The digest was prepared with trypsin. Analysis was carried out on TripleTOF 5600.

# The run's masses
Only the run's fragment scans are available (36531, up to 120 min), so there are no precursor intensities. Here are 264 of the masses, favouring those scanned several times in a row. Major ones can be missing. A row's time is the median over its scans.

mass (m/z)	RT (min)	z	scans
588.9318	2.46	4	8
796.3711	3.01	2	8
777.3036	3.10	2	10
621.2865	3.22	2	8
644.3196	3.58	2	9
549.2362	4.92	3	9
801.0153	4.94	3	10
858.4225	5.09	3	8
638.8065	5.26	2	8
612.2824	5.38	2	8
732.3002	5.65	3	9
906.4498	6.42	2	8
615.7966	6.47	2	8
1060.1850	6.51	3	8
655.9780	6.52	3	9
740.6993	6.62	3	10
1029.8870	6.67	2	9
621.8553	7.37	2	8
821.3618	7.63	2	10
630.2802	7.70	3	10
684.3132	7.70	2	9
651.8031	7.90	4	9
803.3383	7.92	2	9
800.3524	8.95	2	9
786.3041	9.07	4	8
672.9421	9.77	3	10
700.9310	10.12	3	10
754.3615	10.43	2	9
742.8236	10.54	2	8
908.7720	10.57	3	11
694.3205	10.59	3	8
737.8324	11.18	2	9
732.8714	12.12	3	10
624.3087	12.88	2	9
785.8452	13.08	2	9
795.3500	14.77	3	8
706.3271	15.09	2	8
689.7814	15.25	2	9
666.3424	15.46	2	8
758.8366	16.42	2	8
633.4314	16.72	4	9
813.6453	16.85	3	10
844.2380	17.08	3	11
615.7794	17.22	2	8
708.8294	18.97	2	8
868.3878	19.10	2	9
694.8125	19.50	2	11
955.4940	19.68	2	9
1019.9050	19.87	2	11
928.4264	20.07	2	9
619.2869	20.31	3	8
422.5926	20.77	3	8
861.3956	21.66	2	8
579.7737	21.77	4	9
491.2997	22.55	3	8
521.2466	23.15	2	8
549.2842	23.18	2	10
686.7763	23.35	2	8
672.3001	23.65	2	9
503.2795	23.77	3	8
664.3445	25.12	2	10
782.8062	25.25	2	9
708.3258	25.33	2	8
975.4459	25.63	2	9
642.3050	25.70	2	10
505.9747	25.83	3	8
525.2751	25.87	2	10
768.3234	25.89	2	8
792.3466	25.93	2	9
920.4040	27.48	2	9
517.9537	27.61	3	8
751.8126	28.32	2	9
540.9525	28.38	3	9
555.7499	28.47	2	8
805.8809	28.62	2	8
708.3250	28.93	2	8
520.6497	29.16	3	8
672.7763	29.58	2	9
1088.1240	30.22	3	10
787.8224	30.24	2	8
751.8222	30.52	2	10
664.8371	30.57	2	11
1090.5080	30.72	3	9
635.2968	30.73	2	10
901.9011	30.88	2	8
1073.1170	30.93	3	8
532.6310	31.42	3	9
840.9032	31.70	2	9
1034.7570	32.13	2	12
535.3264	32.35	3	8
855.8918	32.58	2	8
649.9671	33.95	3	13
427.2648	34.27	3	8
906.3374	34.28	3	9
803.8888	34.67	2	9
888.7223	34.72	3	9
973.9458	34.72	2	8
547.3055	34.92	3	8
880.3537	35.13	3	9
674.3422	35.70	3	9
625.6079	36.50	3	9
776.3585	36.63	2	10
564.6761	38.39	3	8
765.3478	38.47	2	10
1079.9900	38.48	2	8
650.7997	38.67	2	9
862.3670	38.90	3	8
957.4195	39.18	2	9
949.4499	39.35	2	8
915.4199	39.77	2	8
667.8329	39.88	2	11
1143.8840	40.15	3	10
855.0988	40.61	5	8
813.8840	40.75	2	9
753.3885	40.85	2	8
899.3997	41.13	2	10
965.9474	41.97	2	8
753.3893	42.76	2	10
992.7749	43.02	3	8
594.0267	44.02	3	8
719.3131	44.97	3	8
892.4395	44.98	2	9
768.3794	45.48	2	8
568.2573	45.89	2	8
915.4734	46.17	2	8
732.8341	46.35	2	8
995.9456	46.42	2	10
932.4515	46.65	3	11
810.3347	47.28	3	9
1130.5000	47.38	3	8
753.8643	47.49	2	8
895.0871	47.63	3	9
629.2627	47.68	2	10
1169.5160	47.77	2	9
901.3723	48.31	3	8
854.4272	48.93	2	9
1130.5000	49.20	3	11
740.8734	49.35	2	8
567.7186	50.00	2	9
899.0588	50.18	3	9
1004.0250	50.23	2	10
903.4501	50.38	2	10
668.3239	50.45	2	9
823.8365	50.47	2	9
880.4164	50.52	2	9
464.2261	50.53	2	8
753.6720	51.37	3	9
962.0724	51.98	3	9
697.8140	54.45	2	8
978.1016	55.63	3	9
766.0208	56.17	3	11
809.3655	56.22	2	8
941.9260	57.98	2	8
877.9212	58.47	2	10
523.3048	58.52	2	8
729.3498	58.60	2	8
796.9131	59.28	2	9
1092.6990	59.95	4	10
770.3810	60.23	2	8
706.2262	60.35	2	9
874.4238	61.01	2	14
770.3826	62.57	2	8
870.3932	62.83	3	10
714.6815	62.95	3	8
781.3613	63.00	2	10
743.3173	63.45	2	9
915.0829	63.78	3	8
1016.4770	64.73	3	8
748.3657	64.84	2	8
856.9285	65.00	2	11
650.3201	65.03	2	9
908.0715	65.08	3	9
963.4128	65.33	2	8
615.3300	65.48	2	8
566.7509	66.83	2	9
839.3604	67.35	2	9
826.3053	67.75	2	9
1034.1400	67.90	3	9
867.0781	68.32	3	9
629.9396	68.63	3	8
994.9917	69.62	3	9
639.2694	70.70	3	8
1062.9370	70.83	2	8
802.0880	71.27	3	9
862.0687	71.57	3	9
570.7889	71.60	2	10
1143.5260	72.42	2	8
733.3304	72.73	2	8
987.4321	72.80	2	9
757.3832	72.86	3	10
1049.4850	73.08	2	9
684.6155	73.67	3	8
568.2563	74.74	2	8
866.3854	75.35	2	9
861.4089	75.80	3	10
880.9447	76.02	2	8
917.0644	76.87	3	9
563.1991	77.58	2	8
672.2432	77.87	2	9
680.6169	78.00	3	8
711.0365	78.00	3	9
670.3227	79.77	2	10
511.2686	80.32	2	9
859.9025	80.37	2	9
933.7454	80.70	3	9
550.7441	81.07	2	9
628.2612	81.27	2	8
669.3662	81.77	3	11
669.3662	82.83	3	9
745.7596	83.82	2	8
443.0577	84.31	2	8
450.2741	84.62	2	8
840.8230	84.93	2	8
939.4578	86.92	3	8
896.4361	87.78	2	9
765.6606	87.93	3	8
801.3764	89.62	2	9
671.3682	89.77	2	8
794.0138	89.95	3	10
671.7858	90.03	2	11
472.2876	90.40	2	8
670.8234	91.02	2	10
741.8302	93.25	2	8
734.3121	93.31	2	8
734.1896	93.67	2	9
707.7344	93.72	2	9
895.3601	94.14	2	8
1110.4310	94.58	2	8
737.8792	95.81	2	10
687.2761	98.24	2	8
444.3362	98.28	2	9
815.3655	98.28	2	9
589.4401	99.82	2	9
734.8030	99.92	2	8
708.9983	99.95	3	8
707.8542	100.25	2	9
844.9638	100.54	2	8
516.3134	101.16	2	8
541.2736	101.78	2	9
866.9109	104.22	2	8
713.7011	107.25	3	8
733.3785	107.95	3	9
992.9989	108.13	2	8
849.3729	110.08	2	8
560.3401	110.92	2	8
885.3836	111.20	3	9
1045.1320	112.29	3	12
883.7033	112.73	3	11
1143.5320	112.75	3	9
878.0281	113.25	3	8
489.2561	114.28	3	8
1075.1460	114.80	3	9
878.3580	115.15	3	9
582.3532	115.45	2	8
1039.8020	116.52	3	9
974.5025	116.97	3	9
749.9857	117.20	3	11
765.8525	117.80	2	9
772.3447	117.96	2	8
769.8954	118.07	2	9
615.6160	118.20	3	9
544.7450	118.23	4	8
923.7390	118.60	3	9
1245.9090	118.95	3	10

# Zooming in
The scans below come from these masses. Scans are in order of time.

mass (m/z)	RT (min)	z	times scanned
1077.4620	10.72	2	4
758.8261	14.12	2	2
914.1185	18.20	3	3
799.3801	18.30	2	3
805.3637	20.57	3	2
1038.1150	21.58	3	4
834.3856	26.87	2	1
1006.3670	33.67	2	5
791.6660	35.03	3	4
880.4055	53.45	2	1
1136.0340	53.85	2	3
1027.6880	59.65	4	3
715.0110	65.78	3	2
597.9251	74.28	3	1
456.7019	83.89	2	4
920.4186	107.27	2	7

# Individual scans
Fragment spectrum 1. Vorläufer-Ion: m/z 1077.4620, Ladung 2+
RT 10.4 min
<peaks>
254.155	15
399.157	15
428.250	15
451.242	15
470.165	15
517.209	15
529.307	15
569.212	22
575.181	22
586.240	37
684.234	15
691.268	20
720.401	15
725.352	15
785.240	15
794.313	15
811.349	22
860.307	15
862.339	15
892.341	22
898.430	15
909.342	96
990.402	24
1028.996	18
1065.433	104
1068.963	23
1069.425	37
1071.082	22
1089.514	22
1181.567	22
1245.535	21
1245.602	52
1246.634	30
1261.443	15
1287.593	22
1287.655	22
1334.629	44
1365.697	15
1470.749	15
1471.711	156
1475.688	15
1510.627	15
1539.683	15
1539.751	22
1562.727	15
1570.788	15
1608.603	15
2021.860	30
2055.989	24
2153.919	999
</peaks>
Sequences that fit:
1. NGGSEM[+15.9949]VEGLVRPQS[+79.9663]PSAEN 80%
2. NGGSEM[+15.9949]VEGLVRPQSPS[+79.9663]AEN 10%
Assignments for the first candidate: 2153.919 is prec, 1065.433 is y(9), 909.342 is y(8), 1245.602 is b(12), 1334.629 is y(12), 586.240 is y(6)-98, 2021.860 is b(19), 990.402 is b(10), 1068.963 is prec-17^2, 575.181 is b(6)-17, 811.349 is y(8)-98, 1539.751 is b(15)-98, 691.268 is b(7), 684.234 is y(6), 860.307 is b(9)-17, 1365.697 is y(13)-98, 1562.727 is y(14)

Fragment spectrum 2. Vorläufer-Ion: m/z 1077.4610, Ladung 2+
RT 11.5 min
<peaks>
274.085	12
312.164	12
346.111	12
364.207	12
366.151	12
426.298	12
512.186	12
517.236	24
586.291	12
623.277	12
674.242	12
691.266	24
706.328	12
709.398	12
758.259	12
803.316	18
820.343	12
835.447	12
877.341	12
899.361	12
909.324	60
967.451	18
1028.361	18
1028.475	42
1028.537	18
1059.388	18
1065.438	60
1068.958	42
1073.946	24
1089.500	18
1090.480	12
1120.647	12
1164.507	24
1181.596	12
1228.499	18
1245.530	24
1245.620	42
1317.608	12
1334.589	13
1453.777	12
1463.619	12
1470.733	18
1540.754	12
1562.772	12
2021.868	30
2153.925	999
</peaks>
Sequences that fit:
1. NGGSEM[+15.9949]VEGLVRPQS[+79.9663]PSAEN 85%
2. other 15%
Assignments: 2153.925 is prec, 1065.438 is y(9), 909.324 is y(8), 1068.958 is prec-17^2, 1028.475 is prec-98^2, 2021.868 is b(19), 1164.507 is y(10), 691.266 is b(7), 1089.500 is b(11), 967.451 is y(9)-98, 1334.589 is y(12), 674.242 is b(7)-17, 877.341 is b(9), 1181.596 is b(12)-64, 1317.608 is y(12)-17

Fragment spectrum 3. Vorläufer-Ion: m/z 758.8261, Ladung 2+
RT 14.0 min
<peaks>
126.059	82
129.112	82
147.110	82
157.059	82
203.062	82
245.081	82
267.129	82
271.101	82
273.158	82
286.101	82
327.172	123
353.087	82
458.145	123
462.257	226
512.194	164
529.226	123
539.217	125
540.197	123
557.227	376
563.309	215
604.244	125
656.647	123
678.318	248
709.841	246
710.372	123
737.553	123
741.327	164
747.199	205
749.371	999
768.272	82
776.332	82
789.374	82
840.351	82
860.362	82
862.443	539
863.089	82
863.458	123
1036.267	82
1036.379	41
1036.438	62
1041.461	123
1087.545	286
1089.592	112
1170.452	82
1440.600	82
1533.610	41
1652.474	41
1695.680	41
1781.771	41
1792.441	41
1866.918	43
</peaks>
Sequences that fit:
1. SDEGS[+79.9663]VIADTDSIK 95%
Assignments: 749.371 is y(7), 862.443 is y(8), 557.227 is b(6)-98, 1087.545 is y(11)-98, 678.318 is y(6), 709.841 is prec-98^2, 462.257 is y(4), 563.309 is y(5), 741.327 is b(8)-98, 458.145 is b(5)-98, 147.110 is y(1), 203.062 is b(2), 768.272 is b(7)

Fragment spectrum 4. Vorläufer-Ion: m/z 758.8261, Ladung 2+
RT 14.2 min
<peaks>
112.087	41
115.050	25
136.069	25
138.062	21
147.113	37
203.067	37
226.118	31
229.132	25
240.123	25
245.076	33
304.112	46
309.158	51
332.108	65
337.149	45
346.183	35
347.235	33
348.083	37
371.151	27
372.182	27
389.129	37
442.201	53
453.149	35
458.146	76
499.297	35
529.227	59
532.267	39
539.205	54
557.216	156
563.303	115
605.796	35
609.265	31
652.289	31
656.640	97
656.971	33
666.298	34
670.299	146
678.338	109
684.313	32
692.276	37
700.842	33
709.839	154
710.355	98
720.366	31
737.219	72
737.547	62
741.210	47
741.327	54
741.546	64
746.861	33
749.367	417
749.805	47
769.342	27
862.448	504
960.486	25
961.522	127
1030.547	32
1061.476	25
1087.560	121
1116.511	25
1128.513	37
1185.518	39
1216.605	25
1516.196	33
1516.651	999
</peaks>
The same precursor as scan 3 and at about the same time. Shared peaks include that scan's b(2), y(1), y(5), y(7) and y(8).
Sequences that fit:
1. SDEGS[+79.9663]VIADTDSIK 99%
Assignments: 862.448 is y(8), 749.367 is y(7), 557.216 is b(6)-98, 709.839 is prec-98^2, 670.299 is b(7)-98, 961.522 is y(9), 1087.560 is y(11)-98, 563.303 is y(5), 678.338 is y(6), 458.146 is b(5)-98, 332.108 is b(3), 741.327 is b(8)-98, 749.805 is prec-18^2, 304.112 is a(3), 1185.518 is y(11), 147.113 is y(1), 203.067 is b(2), 389.129 is b(4), 1128.513 is y(10), 245.076 is internal DE, 347.235 is y(3), 1030.547 is y(10)-98, 1216.605 is y(12)-98

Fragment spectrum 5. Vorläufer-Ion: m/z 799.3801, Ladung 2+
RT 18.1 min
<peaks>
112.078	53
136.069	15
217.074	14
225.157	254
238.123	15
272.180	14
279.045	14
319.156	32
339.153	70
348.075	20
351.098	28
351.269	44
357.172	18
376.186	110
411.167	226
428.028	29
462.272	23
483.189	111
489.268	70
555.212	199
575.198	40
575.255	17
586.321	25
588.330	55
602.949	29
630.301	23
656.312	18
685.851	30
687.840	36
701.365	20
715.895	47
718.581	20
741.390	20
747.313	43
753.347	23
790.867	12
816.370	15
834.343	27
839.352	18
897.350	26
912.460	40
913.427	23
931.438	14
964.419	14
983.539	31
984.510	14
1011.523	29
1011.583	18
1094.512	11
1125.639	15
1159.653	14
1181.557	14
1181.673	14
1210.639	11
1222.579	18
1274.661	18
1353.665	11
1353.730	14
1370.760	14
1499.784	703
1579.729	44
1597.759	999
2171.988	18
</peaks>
Sequences that fit:
1. S[+79.9663]RDGISSNLVLGGDK 90%
Assignments: 1597.759 is prec, 376.186 is y(4), 489.268 is y(5), 588.330 is y(6), 715.895 is y(14)^2, 912.460 is b(9)-98, 319.156 is y(3), 1011.523 is b(10)-98, 897.350 is b(8), 1274.661 is y(13), 1222.579 is b(11), 1159.653 is y(12), 790.867 is prec-17^2, 1353.665 is b(14)-98

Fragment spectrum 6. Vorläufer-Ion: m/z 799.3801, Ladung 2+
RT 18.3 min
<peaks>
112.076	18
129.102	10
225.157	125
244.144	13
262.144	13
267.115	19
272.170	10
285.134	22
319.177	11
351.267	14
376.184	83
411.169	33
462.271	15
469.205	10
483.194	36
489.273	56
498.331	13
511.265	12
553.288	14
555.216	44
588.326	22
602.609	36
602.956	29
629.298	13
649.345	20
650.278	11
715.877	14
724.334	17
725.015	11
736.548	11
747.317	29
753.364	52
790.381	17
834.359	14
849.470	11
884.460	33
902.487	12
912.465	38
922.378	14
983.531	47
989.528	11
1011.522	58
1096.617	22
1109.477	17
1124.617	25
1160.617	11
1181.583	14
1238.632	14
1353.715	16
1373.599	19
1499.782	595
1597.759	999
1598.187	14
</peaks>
Same precursor as scan 5 and at about the same time. The peaks in common include scan 5's y(4), y(5) and y(6).
Sequences that fit:
1. S[+79.9663]RDGISSNLVLGGDK 85%
2. other 15%
Assignments: 1597.759 is prec, 376.184 is y(4), 1011.522 is b(10)-98, 489.273 is y(5), 912.465 is b(9)-98, 1124.617 is b(11)-98, 588.326 is y(6), 790.381 is prec-18^2, 1109.477 is b(10), 715.877 is y(14)^2, 1238.632 is b(13)-98, 262.144 is y(2), 902.487 is y(9), 511.265 is b(5)-98, 989.528 is y(10), 129.102 is y(1)-18

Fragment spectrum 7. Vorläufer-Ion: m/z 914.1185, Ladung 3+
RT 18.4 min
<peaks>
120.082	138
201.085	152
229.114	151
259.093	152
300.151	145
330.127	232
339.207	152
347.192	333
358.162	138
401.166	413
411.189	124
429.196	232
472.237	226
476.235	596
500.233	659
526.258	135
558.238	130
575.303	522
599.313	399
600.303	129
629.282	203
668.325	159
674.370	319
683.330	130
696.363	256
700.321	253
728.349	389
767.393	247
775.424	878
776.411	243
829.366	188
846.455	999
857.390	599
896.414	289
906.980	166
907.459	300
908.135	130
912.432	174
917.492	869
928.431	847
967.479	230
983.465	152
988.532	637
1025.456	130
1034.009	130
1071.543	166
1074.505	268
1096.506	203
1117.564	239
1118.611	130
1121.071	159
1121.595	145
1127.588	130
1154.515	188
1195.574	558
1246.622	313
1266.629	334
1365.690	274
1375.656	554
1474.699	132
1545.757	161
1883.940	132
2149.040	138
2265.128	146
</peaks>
Sequences that fit:
1. AEEAVVEEAPAVAVEEEAAATVVEEAK 99%
Assignments: 846.455 is y(8), 775.424 is y(7), 917.492 is y(9), 928.431 is b(9), 500.233 is b(5), 988.532 is y(10), 857.390 is b(8), 476.235 is y(4), 1195.574 is b(12), 1375.656 is y(13), 575.303 is y(5), 401.166 is b(4), 599.313 is b(6), 728.349 is b(7), 1266.629 is b(13), 347.192 is y(3), 674.370 is y(6), 1246.622 is y(12), 1365.690 is b(14), 1117.564 is y(11), 429.196 is internal EEAV, 330.127 is b(3), 472.237 is a(5), 1096.506 is b(11), 906.980 is y(18)^2, 1071.543 is y(21)^2, 1545.757 is y(15), 1121.071 is y(22)^2, 201.085 is b(2), 259.093 is internal EE, 2265.128 is b(23), 358.162 is internal VEE, 1474.699 is y(14), 1883.940 is y(19)

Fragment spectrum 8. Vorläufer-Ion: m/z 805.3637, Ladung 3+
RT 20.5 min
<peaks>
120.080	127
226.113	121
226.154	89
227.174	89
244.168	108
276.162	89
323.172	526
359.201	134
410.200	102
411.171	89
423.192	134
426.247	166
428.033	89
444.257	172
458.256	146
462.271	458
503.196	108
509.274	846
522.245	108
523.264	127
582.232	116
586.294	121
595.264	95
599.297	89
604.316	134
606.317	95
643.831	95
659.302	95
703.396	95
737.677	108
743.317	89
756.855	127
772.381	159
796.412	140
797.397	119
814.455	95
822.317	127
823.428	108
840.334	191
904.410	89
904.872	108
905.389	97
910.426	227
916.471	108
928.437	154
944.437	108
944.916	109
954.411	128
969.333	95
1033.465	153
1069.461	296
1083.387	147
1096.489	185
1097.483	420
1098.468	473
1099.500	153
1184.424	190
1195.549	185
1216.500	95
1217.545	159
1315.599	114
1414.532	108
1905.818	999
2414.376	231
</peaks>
Sequences that fit:
1. VSPPQPPSPITETNEEEGNS[+79.9663]PK 70%
2. other 30%
Assignments: 1905.818 is y(17), 509.274 is b(5), 323.172 is internal PPQ, 1184.424 is y(10), 1083.387 is y(9), 822.317 is y(7)-18, 582.232 is y(5), 904.872 is y(16)^2, 244.168 is y(2), 1414.532 is y(12), 410.200 is internal SPPQ, 606.317 is b(6), 904.410 is y(17)-98^2, 226.154 is y(2)-18, 411.171 is y(3)

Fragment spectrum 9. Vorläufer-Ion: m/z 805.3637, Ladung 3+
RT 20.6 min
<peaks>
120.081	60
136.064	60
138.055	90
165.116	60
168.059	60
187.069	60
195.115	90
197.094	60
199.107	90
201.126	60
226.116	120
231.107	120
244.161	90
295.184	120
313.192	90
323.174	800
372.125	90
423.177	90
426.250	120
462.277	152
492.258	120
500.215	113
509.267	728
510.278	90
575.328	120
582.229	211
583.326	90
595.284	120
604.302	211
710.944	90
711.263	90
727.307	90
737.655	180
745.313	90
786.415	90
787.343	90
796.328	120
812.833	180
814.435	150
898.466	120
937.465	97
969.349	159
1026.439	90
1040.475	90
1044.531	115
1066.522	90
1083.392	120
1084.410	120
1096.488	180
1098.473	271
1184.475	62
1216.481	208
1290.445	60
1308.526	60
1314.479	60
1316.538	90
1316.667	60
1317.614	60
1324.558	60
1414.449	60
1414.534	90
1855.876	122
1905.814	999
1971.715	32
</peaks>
Sequences that fit:
1. VSPPQPPSPITETNEEEGNS[+79.9663]PK 90%
Assignments: 1905.814 is y(17), 509.267 is b(5), 582.229 is y(5), 604.302 is internal PPQPPS, 812.833 is y(14)^2, 969.349 is y(8), 1083.392 is y(9), 244.161 is y(2), 313.192 is y(3)-98, 711.263 is y(6), 1316.538 is y(12)-98, 1414.534 is y(12)

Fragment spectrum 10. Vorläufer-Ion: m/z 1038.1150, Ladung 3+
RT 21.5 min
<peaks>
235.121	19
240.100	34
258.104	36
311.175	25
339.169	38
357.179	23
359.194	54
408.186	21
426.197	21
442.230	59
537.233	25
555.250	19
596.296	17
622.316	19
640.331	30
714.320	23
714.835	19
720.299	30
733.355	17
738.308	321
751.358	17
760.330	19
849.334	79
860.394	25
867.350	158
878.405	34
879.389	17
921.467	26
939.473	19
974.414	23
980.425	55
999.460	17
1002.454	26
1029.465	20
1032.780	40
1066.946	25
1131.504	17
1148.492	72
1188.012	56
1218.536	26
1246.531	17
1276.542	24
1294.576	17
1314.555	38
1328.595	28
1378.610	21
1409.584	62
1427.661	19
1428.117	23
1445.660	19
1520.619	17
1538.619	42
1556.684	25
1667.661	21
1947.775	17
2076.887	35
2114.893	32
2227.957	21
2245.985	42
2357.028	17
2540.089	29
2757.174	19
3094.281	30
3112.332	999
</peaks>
Sequences that fit:
1. EQVSEPHAPDQNLEEDEQGIEPTT[+79.9663]PDK 98%
Assignments: 3112.332 is prec, 738.308 is y(6), 867.350 is y(7), 849.334 is y(7)-18, 1148.492 is y(10)-17, 1409.584 is y(12), 442.230 is y(4)-98, 1188.012 is b(21)^2, 980.425 is y(8), 359.194 is y(3), 2245.985 is b(20), 1538.619 is y(13), 339.169 is b(3)-18, 1314.555 is b(12)-18, 258.104 is b(2), 878.405 is b(8), 240.100 is b(2)-18, 2114.893 is b(19)-18, 640.331 is y(6)-98, 720.299 is y(6)-18, 2540.089 is y(22), 1328.595 is b(24)-98^2, 1218.536 is b(11), 1066.946 is b(19)^2, 537.233 is b(10)-17^2, 1556.684 is b(14)-18, 860.394 is b(8)-18, 1276.542 is y(11)-18, 357.179 is b(3), 714.320 is b(13)-18^2, 974.414 is b(17)^2, 1428.117 is y(25)^2, 426.197 is b(4)-18, 1667.661 is y(14), 2227.957 is b(20)-18, 1427.661 is b(13)-18, 714.835 is b(13)-17^2, 235.121 is internal PH, 555.250 is b(5)-18, 939.473 is y(9)-98, 1445.660 is b(13), 1294.576 is y(11), 1520.619 is y(13)-18, 2357.028 is b(21)-18

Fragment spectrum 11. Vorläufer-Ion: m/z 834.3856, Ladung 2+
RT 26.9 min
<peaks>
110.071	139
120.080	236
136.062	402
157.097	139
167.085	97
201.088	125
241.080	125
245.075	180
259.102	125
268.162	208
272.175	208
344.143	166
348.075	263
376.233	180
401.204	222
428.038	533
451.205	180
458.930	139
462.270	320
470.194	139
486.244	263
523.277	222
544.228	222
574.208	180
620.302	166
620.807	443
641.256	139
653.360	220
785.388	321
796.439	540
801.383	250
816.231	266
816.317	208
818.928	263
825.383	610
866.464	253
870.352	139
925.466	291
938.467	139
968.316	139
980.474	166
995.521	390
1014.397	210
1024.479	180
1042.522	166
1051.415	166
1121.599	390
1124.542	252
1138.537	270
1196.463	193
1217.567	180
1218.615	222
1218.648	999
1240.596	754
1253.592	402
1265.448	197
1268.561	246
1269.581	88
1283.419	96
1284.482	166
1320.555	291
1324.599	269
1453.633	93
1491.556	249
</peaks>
Sequences that fit:
1. VDEAEEEETITFAGK 65%
2. other 35%
Assignments: 825.383 is prec-18^2, 1253.592 is y(11), 995.521 is y(9), 866.464 is y(8), 1124.542 is y(10), 120.080 is imm F, 523.277 is y(5), 544.228 is b(5), 1014.397 is b(9)-18, 344.143 is b(3)

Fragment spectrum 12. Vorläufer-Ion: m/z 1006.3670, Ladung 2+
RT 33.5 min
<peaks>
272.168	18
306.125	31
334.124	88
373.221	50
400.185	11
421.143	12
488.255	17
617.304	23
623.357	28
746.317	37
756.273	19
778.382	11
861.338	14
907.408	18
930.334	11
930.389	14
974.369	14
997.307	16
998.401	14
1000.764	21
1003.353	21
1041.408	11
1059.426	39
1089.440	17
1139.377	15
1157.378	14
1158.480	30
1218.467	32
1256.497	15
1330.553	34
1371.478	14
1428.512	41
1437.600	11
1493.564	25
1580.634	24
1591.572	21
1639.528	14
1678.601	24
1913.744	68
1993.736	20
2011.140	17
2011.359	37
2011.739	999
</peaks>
Sequences that fit:
1. M[+15.9949]WSYGDVES[+79.9663]DEEDTPR 85%
2. MW[+15.9949]SYGDVES[+79.9663]DEEDTPR 10%
Assignments for the first candidate: 334.124 is b(2), 373.221 is y(3), 1428.512 is y(12), 1059.426 is y(9)-98, 1330.553 is y(12)-98, 306.125 is a(2), 1158.480 is y(10)-98, 1580.634 is y(14)-98, 1678.601 is y(14), 1591.572 is y(13), 756.273 is b(6), 272.168 is y(2), 488.255 is y(4), 1139.377 is y(9)-18, 930.389 is y(8)-98, 1157.378 is y(9), 1371.478 is y(11), 1639.528 is b(13), 974.369 is prec-64^2

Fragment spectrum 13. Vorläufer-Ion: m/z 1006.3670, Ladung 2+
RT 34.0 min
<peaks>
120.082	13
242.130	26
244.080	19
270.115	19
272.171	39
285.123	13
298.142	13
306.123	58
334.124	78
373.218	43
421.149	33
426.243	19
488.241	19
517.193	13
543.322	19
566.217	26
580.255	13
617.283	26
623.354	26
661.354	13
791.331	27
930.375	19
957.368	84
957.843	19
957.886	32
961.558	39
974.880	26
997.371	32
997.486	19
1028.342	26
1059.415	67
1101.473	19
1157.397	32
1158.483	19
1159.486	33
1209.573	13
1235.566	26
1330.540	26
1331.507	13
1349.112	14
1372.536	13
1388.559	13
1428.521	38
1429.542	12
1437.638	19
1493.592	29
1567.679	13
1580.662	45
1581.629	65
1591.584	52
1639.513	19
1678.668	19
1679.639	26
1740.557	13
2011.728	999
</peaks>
Same precursor as scan 12. The peaks in common include scan 12's b(2), b(13), y(2), y(3), y(9), y(12) and y(13).
Sequences that fit:
1. M[+15.9949]WSYGDVES[+79.9663]DEEDTPR 90%
2. MW[+15.9949]SYGDVES[+79.9663]DEEDTPR 10%
Assignments for the first candidate: 2011.728 is prec, 957.368 is prec-98^2, 334.124 is b(2), 1059.415 is y(9)-98, 306.123 is a(2), 1591.584 is y(13), 1580.662 is y(14)-98, 373.218 is y(3), 272.171 is y(2), 1428.521 is y(12), 421.149 is b(3), 997.371 is prec-18^2, 1157.397 is y(9), 1493.592 is y(13)-98, 791.331 is b(7)-64, 566.217 is b(4)-18, 617.283 is y(5), 1028.342 is y(8), 1330.540 is y(12)-98, 488.241 is y(4), 930.375 is y(8)-98, 1158.483 is y(10)-98, 1639.513 is b(13), 1740.557 is b(14)

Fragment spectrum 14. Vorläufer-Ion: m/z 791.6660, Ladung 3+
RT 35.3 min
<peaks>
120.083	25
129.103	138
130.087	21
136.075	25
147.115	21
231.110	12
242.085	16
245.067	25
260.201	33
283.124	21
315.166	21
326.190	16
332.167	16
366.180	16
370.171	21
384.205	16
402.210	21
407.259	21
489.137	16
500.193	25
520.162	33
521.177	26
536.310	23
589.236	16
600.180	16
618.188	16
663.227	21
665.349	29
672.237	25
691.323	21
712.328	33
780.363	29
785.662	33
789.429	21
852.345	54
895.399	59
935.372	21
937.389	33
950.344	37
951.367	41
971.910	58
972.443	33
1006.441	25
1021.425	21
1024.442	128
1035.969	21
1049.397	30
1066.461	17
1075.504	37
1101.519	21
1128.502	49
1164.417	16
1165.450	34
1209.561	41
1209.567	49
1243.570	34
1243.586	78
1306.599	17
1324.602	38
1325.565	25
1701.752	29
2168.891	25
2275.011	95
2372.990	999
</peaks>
Sequences that fit:
1. GFKS[+79.9663]GDYDVDGKEDDEEFLK 99%
Assignments: 2372.990 is prec, 129.103 is y(1)-18, 1024.442 is y(8), 895.399 is y(7), 971.910 is y(17)-98^2, 852.345 is b(8)-98, 1209.561 is y(10), 1324.602 is y(11), 950.344 is b(8), 260.201 is y(2), 712.328 is y(12)^2, 785.662 is prec-18^3, 937.389 is y(16)^2, 1049.397 is b(9), 1701.752 is y(14), 665.349 is y(5), 780.363 is y(6), 136.075 is imm Y, 672.237 is b(6), 120.083 is imm F, 500.193 is b(4), 1006.441 is y(8)-18, 2168.891 is y(18), 536.310 is y(4), 130.087 is y(1)-17, 147.115 is y(1), 315.166 is internal GKE, 402.210 is b(4)-98, 407.259 is y(3), 1035.969 is y(18)-98^2, 1066.461 is b(10)-98, 1306.599 is y(11)-18, 1164.417 is b(10), 242.085 is b(4)-17^2

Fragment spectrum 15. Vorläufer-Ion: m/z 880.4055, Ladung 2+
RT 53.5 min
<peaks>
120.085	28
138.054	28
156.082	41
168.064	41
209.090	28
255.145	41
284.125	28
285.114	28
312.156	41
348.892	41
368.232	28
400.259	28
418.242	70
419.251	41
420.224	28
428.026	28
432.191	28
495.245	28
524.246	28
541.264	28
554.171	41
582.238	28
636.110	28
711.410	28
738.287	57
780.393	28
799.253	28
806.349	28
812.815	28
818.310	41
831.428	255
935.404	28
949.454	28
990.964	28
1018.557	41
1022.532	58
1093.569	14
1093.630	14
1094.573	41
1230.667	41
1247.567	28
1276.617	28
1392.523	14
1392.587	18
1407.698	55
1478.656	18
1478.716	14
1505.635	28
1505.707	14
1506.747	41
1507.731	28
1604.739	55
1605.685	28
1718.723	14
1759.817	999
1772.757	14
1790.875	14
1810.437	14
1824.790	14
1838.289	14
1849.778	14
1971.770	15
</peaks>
Sequences that fit:
1. S[+79.9663]QSFHAPVDETLIVH 95%
Assignments: 1759.817 is prec, 831.428 is prec-98^2, 1022.532 is y(9), 1407.698 is b(13)-98, 1604.739 is b(14), 255.145 is y(2), 312.156 is internal PVD, 1230.667 is y(11), 1506.747 is b(14)-98, 285.114 is b(3)-98, 368.232 is y(3), 432.191 is b(4)-98, 711.410 is y(6), 1392.587 is b(12), 1093.569 is y(10)

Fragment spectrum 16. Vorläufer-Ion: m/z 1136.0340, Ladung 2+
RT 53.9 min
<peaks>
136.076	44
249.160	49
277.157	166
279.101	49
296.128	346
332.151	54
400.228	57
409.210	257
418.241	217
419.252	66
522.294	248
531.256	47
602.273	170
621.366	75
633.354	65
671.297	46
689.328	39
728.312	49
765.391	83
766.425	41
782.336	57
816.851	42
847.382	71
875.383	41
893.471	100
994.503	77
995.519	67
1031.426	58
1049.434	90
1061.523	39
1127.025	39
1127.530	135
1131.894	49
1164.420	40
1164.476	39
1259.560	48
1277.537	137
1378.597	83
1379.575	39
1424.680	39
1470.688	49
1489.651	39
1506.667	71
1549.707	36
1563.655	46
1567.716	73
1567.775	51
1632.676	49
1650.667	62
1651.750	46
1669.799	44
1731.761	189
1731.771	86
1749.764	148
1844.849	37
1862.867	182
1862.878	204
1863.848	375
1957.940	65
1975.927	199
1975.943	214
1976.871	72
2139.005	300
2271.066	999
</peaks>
Sequences that fit:
1. TETAQASGTDSDLTQGSVILYN 99%
Assignments: 2271.066 is prec, 296.128 is y(2), 2139.005 is b(21), 409.210 is y(3), 522.294 is y(4), 1975.943 is b(20), 1862.867 is b(19), 602.273 is b(6), 277.157 is internal LY, 1749.764 is b(18), 1277.537 is b(13), 1127.530 is prec-17^2, 893.471 is y(8), 1049.434 is b(11), 1731.771 is b(18)-18, 1378.597 is b(14), 994.503 is y(9), 621.366 is y(5), 847.382 is b(9), 1506.667 is b(15), 1957.940 is b(20)-18, 1031.426 is b(11)-18, 332.151 is b(3), 249.160 is internal LY-28, 279.101 is y(2)-17, 728.312 is b(8)-18, 1632.676 is b(17)-18, 1259.560 is b(13)-18, 671.297 is b(7)-18, 1563.655 is b(16), 1651.750 is y(16)-18, 1669.799 is y(16), 136.076 is imm Y, 1127.025 is prec-18^2, 1164.476 is b(12), 1424.680 is y(13), 1489.651 is b(15)-17, 1844.849 is b(19)-18

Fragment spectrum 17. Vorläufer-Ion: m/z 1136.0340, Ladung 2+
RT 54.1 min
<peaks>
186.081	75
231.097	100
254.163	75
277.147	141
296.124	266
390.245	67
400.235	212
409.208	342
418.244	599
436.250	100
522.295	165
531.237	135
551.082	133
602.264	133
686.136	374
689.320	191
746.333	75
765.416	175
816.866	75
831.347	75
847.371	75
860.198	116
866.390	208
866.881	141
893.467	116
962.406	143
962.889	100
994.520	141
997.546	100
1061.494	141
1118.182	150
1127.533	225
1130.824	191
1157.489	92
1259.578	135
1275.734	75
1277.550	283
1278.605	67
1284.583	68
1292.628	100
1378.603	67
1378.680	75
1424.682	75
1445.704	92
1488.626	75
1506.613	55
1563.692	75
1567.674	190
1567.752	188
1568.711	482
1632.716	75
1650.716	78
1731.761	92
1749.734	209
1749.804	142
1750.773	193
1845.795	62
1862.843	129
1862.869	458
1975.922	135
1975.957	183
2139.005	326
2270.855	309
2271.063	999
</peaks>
Same precursor as scan 16 and at about the same time. The peaks in common include scan 16's b(20), b(21), y(2), y(3), y(4), y(8), y(9) and y(13).
Sequences that fit:
1. TETAQASGTDSDLTQGSVILYN 99%
Assignments: 2271.063 is prec, 1862.869 is b(19), 409.208 is y(3), 2139.005 is b(21), 1277.550 is b(13), 296.124 is y(2), 1127.533 is prec-17^2, 689.320 is b(7), 1975.957 is b(20), 765.416 is y(7), 522.295 is y(4), 962.406 is b(10), 1749.804 is b(18), 994.520 is y(9), 531.237 is b(5), 893.467 is y(8), 231.097 is b(2), 1292.628 is y(12)-17, 1731.761 is b(18)-18, 1650.716 is b(17), 746.333 is b(8), 847.371 is b(9), 1424.682 is y(13), 1488.626 is b(15)-18, 1563.692 is b(16), 1632.716 is b(17)-18, 1378.603 is b(14)

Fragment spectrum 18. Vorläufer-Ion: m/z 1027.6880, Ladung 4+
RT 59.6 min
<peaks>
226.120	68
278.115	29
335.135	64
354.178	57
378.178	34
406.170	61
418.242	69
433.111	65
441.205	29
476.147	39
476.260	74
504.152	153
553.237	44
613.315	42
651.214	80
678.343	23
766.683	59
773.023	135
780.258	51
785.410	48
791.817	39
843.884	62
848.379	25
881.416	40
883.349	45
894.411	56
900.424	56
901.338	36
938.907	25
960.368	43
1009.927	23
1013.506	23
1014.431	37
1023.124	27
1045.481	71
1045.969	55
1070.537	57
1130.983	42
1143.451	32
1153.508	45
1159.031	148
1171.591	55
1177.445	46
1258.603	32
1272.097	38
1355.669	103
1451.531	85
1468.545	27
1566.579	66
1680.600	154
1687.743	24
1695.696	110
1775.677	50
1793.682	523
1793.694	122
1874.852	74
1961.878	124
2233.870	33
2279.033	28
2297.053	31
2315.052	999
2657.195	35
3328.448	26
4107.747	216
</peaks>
Sequences that fit:
1. [-17.0265]-QPS[+79.9663]GAFESSHM[+15.9949]GGVDGGLPQQSSTGC[+57.0215]NPSTGIDTAHGPFR 99%
Assignments: 2315.052 is y(22), 1793.682 is b(18), 1680.600 is b(17), 504.152 is b(5), 1961.878 is y(19), 1695.696 is b(18)-98, 1355.669 is y(13), 1451.531 is b(14), 651.214 is b(6), 476.260 is y(4), 1874.852 is y(18), 1045.481 is y(20)^2, 226.120 is internal PQ, 1566.579 is b(15), 433.111 is b(4), 335.135 is b(4)-98, 843.884 is y(16)^2, 406.170 is b(5)-98, 1070.537 is y(10), 354.178 is internal PQQ, 900.424 is y(8), 894.411 is y(17)^2, 1171.591 is y(11), 780.258 is b(7), 1775.677 is b(18)-18, 785.410 is y(7), 553.237 is b(6)-98, 613.315 is y(5), 791.817 is b(17)-98^2, 2657.195 is y(26), 2233.870 is b(22), 1258.603 is y(12), 2297.053 is y(22)-18, 278.115 is b(3)-98, 3328.448 is y(33), 1013.506 is y(9), 678.343 is y(13)^2

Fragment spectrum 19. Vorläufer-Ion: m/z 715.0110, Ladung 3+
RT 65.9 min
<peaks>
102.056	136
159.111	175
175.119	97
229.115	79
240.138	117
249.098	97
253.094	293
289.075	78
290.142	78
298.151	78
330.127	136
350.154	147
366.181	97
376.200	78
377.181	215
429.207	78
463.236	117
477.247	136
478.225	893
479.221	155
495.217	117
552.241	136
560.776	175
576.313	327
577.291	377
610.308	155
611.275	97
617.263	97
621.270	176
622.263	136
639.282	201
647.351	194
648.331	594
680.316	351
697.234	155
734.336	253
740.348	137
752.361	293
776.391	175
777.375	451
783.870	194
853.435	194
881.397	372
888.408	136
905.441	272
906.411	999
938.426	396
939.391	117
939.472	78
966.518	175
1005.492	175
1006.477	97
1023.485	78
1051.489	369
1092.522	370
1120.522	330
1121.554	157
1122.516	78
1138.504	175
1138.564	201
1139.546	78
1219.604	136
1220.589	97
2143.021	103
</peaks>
Sequences that fit:
1. DHIEGSLEGLSVEEAVTSN[+0.9840]R 98%
Assignments: 906.411 is y(8), 478.225 is y(4), 648.331 is y(6), 777.375 is y(7), 938.426 is b(9), 577.291 is y(5), 881.397 is b(8), 1092.522 is y(10), 1051.489 is b(10), 1120.522 is b(11)-18, 253.094 is b(2), 752.361 is b(7), 734.336 is b(7)-18, 377.181 is y(3), 639.282 is b(6), 783.870 is b(15)^2, 621.270 is b(6)-18, 560.776 is b(11)-18^2, 1005.492 is y(9), 610.308 is b(12)-18^2, 102.056 is imm E, 330.127 is internal EEA, 552.241 is b(5), 1219.604 is b(12)-18, 888.408 is y(8)-18, 495.217 is b(4), 2143.021 is prec, 175.119 is y(1), 366.181 is b(3), 611.275 is a(6), 290.142 is y(2)

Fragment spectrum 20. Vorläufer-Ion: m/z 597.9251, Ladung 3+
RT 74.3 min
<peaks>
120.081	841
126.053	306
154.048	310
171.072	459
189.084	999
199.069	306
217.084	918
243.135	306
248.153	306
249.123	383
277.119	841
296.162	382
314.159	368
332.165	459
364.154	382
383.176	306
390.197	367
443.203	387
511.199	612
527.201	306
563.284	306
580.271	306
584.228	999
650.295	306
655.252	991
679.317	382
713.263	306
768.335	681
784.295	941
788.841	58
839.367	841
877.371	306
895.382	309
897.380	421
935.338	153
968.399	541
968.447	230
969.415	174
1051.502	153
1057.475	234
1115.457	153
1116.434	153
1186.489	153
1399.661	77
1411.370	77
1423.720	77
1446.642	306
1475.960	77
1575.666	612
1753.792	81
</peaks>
Sequences that fit:
1. SEFELAM[+15.9949]ALAGC[+305.0682]TK 85%
2. other 15%
Assignments: 189.084 is a(2), 784.295 is y(5), 217.084 is b(2), 120.081 is imm F, 1575.666 is y(12), 968.399 is y(7), 332.165 is internal LAM[+15.9949], 897.380 is y(6), 364.154 is b(3), 895.382 is b(8), 650.295 is y(10)^2, 713.263 is y(4), 199.069 is b(2)-18, 877.371 is b(8)-18, 1115.457 is y(8), 1186.489 is y(9)

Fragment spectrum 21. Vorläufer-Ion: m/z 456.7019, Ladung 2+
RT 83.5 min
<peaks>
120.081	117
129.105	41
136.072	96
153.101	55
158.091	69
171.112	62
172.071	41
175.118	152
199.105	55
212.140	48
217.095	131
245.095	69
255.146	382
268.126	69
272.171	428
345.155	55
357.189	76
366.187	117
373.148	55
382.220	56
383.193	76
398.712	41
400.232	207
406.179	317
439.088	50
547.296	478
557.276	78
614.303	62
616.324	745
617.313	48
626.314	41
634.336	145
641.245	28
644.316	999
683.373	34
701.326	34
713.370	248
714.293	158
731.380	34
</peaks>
Sequences that fit:
1. TPS[+79.9663]FQPR 99%
Assignments: 616.324 is y(5)-98, 547.296 is y(4), 272.171 is y(2), 255.146 is y(2)-17, 406.179 is y(6)^2, 713.370 is y(6)-98, 400.232 is y(3), 714.293 is y(5), 175.118 is y(1), 120.081 is imm F, 357.189 is y(6)-98^2, 268.126 is b(3)-98, 158.091 is y(1)-17, 171.112 is a(2), 382.220 is y(3)-18, 199.105 is b(2)

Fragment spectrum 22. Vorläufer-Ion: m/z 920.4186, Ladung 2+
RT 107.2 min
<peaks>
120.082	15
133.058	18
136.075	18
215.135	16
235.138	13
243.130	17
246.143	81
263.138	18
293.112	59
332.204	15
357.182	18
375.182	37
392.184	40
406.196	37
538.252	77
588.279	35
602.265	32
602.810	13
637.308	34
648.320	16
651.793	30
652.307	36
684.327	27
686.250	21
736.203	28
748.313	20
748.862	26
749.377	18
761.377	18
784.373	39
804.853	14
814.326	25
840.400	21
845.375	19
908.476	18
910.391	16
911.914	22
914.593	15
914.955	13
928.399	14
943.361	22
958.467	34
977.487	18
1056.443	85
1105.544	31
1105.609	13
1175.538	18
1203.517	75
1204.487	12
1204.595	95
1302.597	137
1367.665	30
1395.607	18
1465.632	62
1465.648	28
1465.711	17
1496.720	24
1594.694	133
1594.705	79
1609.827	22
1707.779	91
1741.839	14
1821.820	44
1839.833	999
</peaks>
Sequences that fit:
1. GAS[+79.9663]PGHVQELFVYEIN 99%
Assignments: 1839.833 is prec, 1302.597 is b(12), 1594.694 is b(14), 1204.595 is b(12)-98, 1707.779 is b(15), 1056.443 is b(10), 246.143 is y(2), 538.252 is y(4), 1203.517 is b(11), 293.112 is internal YE, 784.373 is y(6), 406.196 is internal YEI, 375.182 is y(3), 588.279 is b(7)-98, 637.308 is y(5), 958.467 is b(10)-98, 602.265 is b(11)^2, 1105.544 is b(11)-98, 651.793 is b(12)^2, 1367.665 is b(13)-98, 1465.648 is b(13), 748.862 is b(14)-98^2, 814.326 is b(8), 1496.720 is b(14)-98, 943.361 is b(9), 911.914 is prec-17^2, 1609.827 is b(15)-98, 845.375 is b(9)-98, 357.182 is y(3)-18, 133.058 is y(1), 136.075 is imm Y, 263.138 is internal VY, 120.082 is imm F, 602.810 is b(12)-98^2

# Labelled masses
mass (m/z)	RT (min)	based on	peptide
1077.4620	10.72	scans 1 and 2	NGGSEM[+15.9949]VEGLVRPQS[+79.9663]PSAEN
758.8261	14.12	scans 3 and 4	SDEGS[+79.9663]VIADTDSIK
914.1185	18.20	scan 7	AEEAVVEEAPAVAVEEEAAATVVEEAK
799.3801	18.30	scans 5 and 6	S[+79.9663]RDGISSNLVLGGDK
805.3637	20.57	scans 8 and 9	VSPPQPPSPITETNEEEGNS[+79.9663]PK
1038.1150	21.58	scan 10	EQVSEPHAPDQNLEEDEQGIEPTT[+79.9663]PDK
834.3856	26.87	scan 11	VDEAEEEETITFAGK (uncertain)
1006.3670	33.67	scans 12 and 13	M[+15.9949]WSYGDVES[+79.9663]DEEDTPR (site uncertain)
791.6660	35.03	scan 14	GFKS[+79.9663]GDYDVDGKEDDEEFLK
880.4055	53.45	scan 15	S[+79.9663]QSFHAPVDETLIVH
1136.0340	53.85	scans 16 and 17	TETAQASGTDSDLTQGSVILYN
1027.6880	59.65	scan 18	[-17.0265]-QPS[+79.9663]GAFESSHM[+15.9949]GGVDGGLPQQSSTGC[+57.0215]NPSTGIDTAHGPFR
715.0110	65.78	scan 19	DHIEGSLEGLSVEEAVTSN[+0.9840]R
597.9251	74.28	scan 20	SEFELAM[+15.9949]ALAGC[+305.0682]TK
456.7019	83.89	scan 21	TPS[+79.9663]FQPR
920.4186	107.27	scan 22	GAS[+79.9663]PGHVQELFVYEIN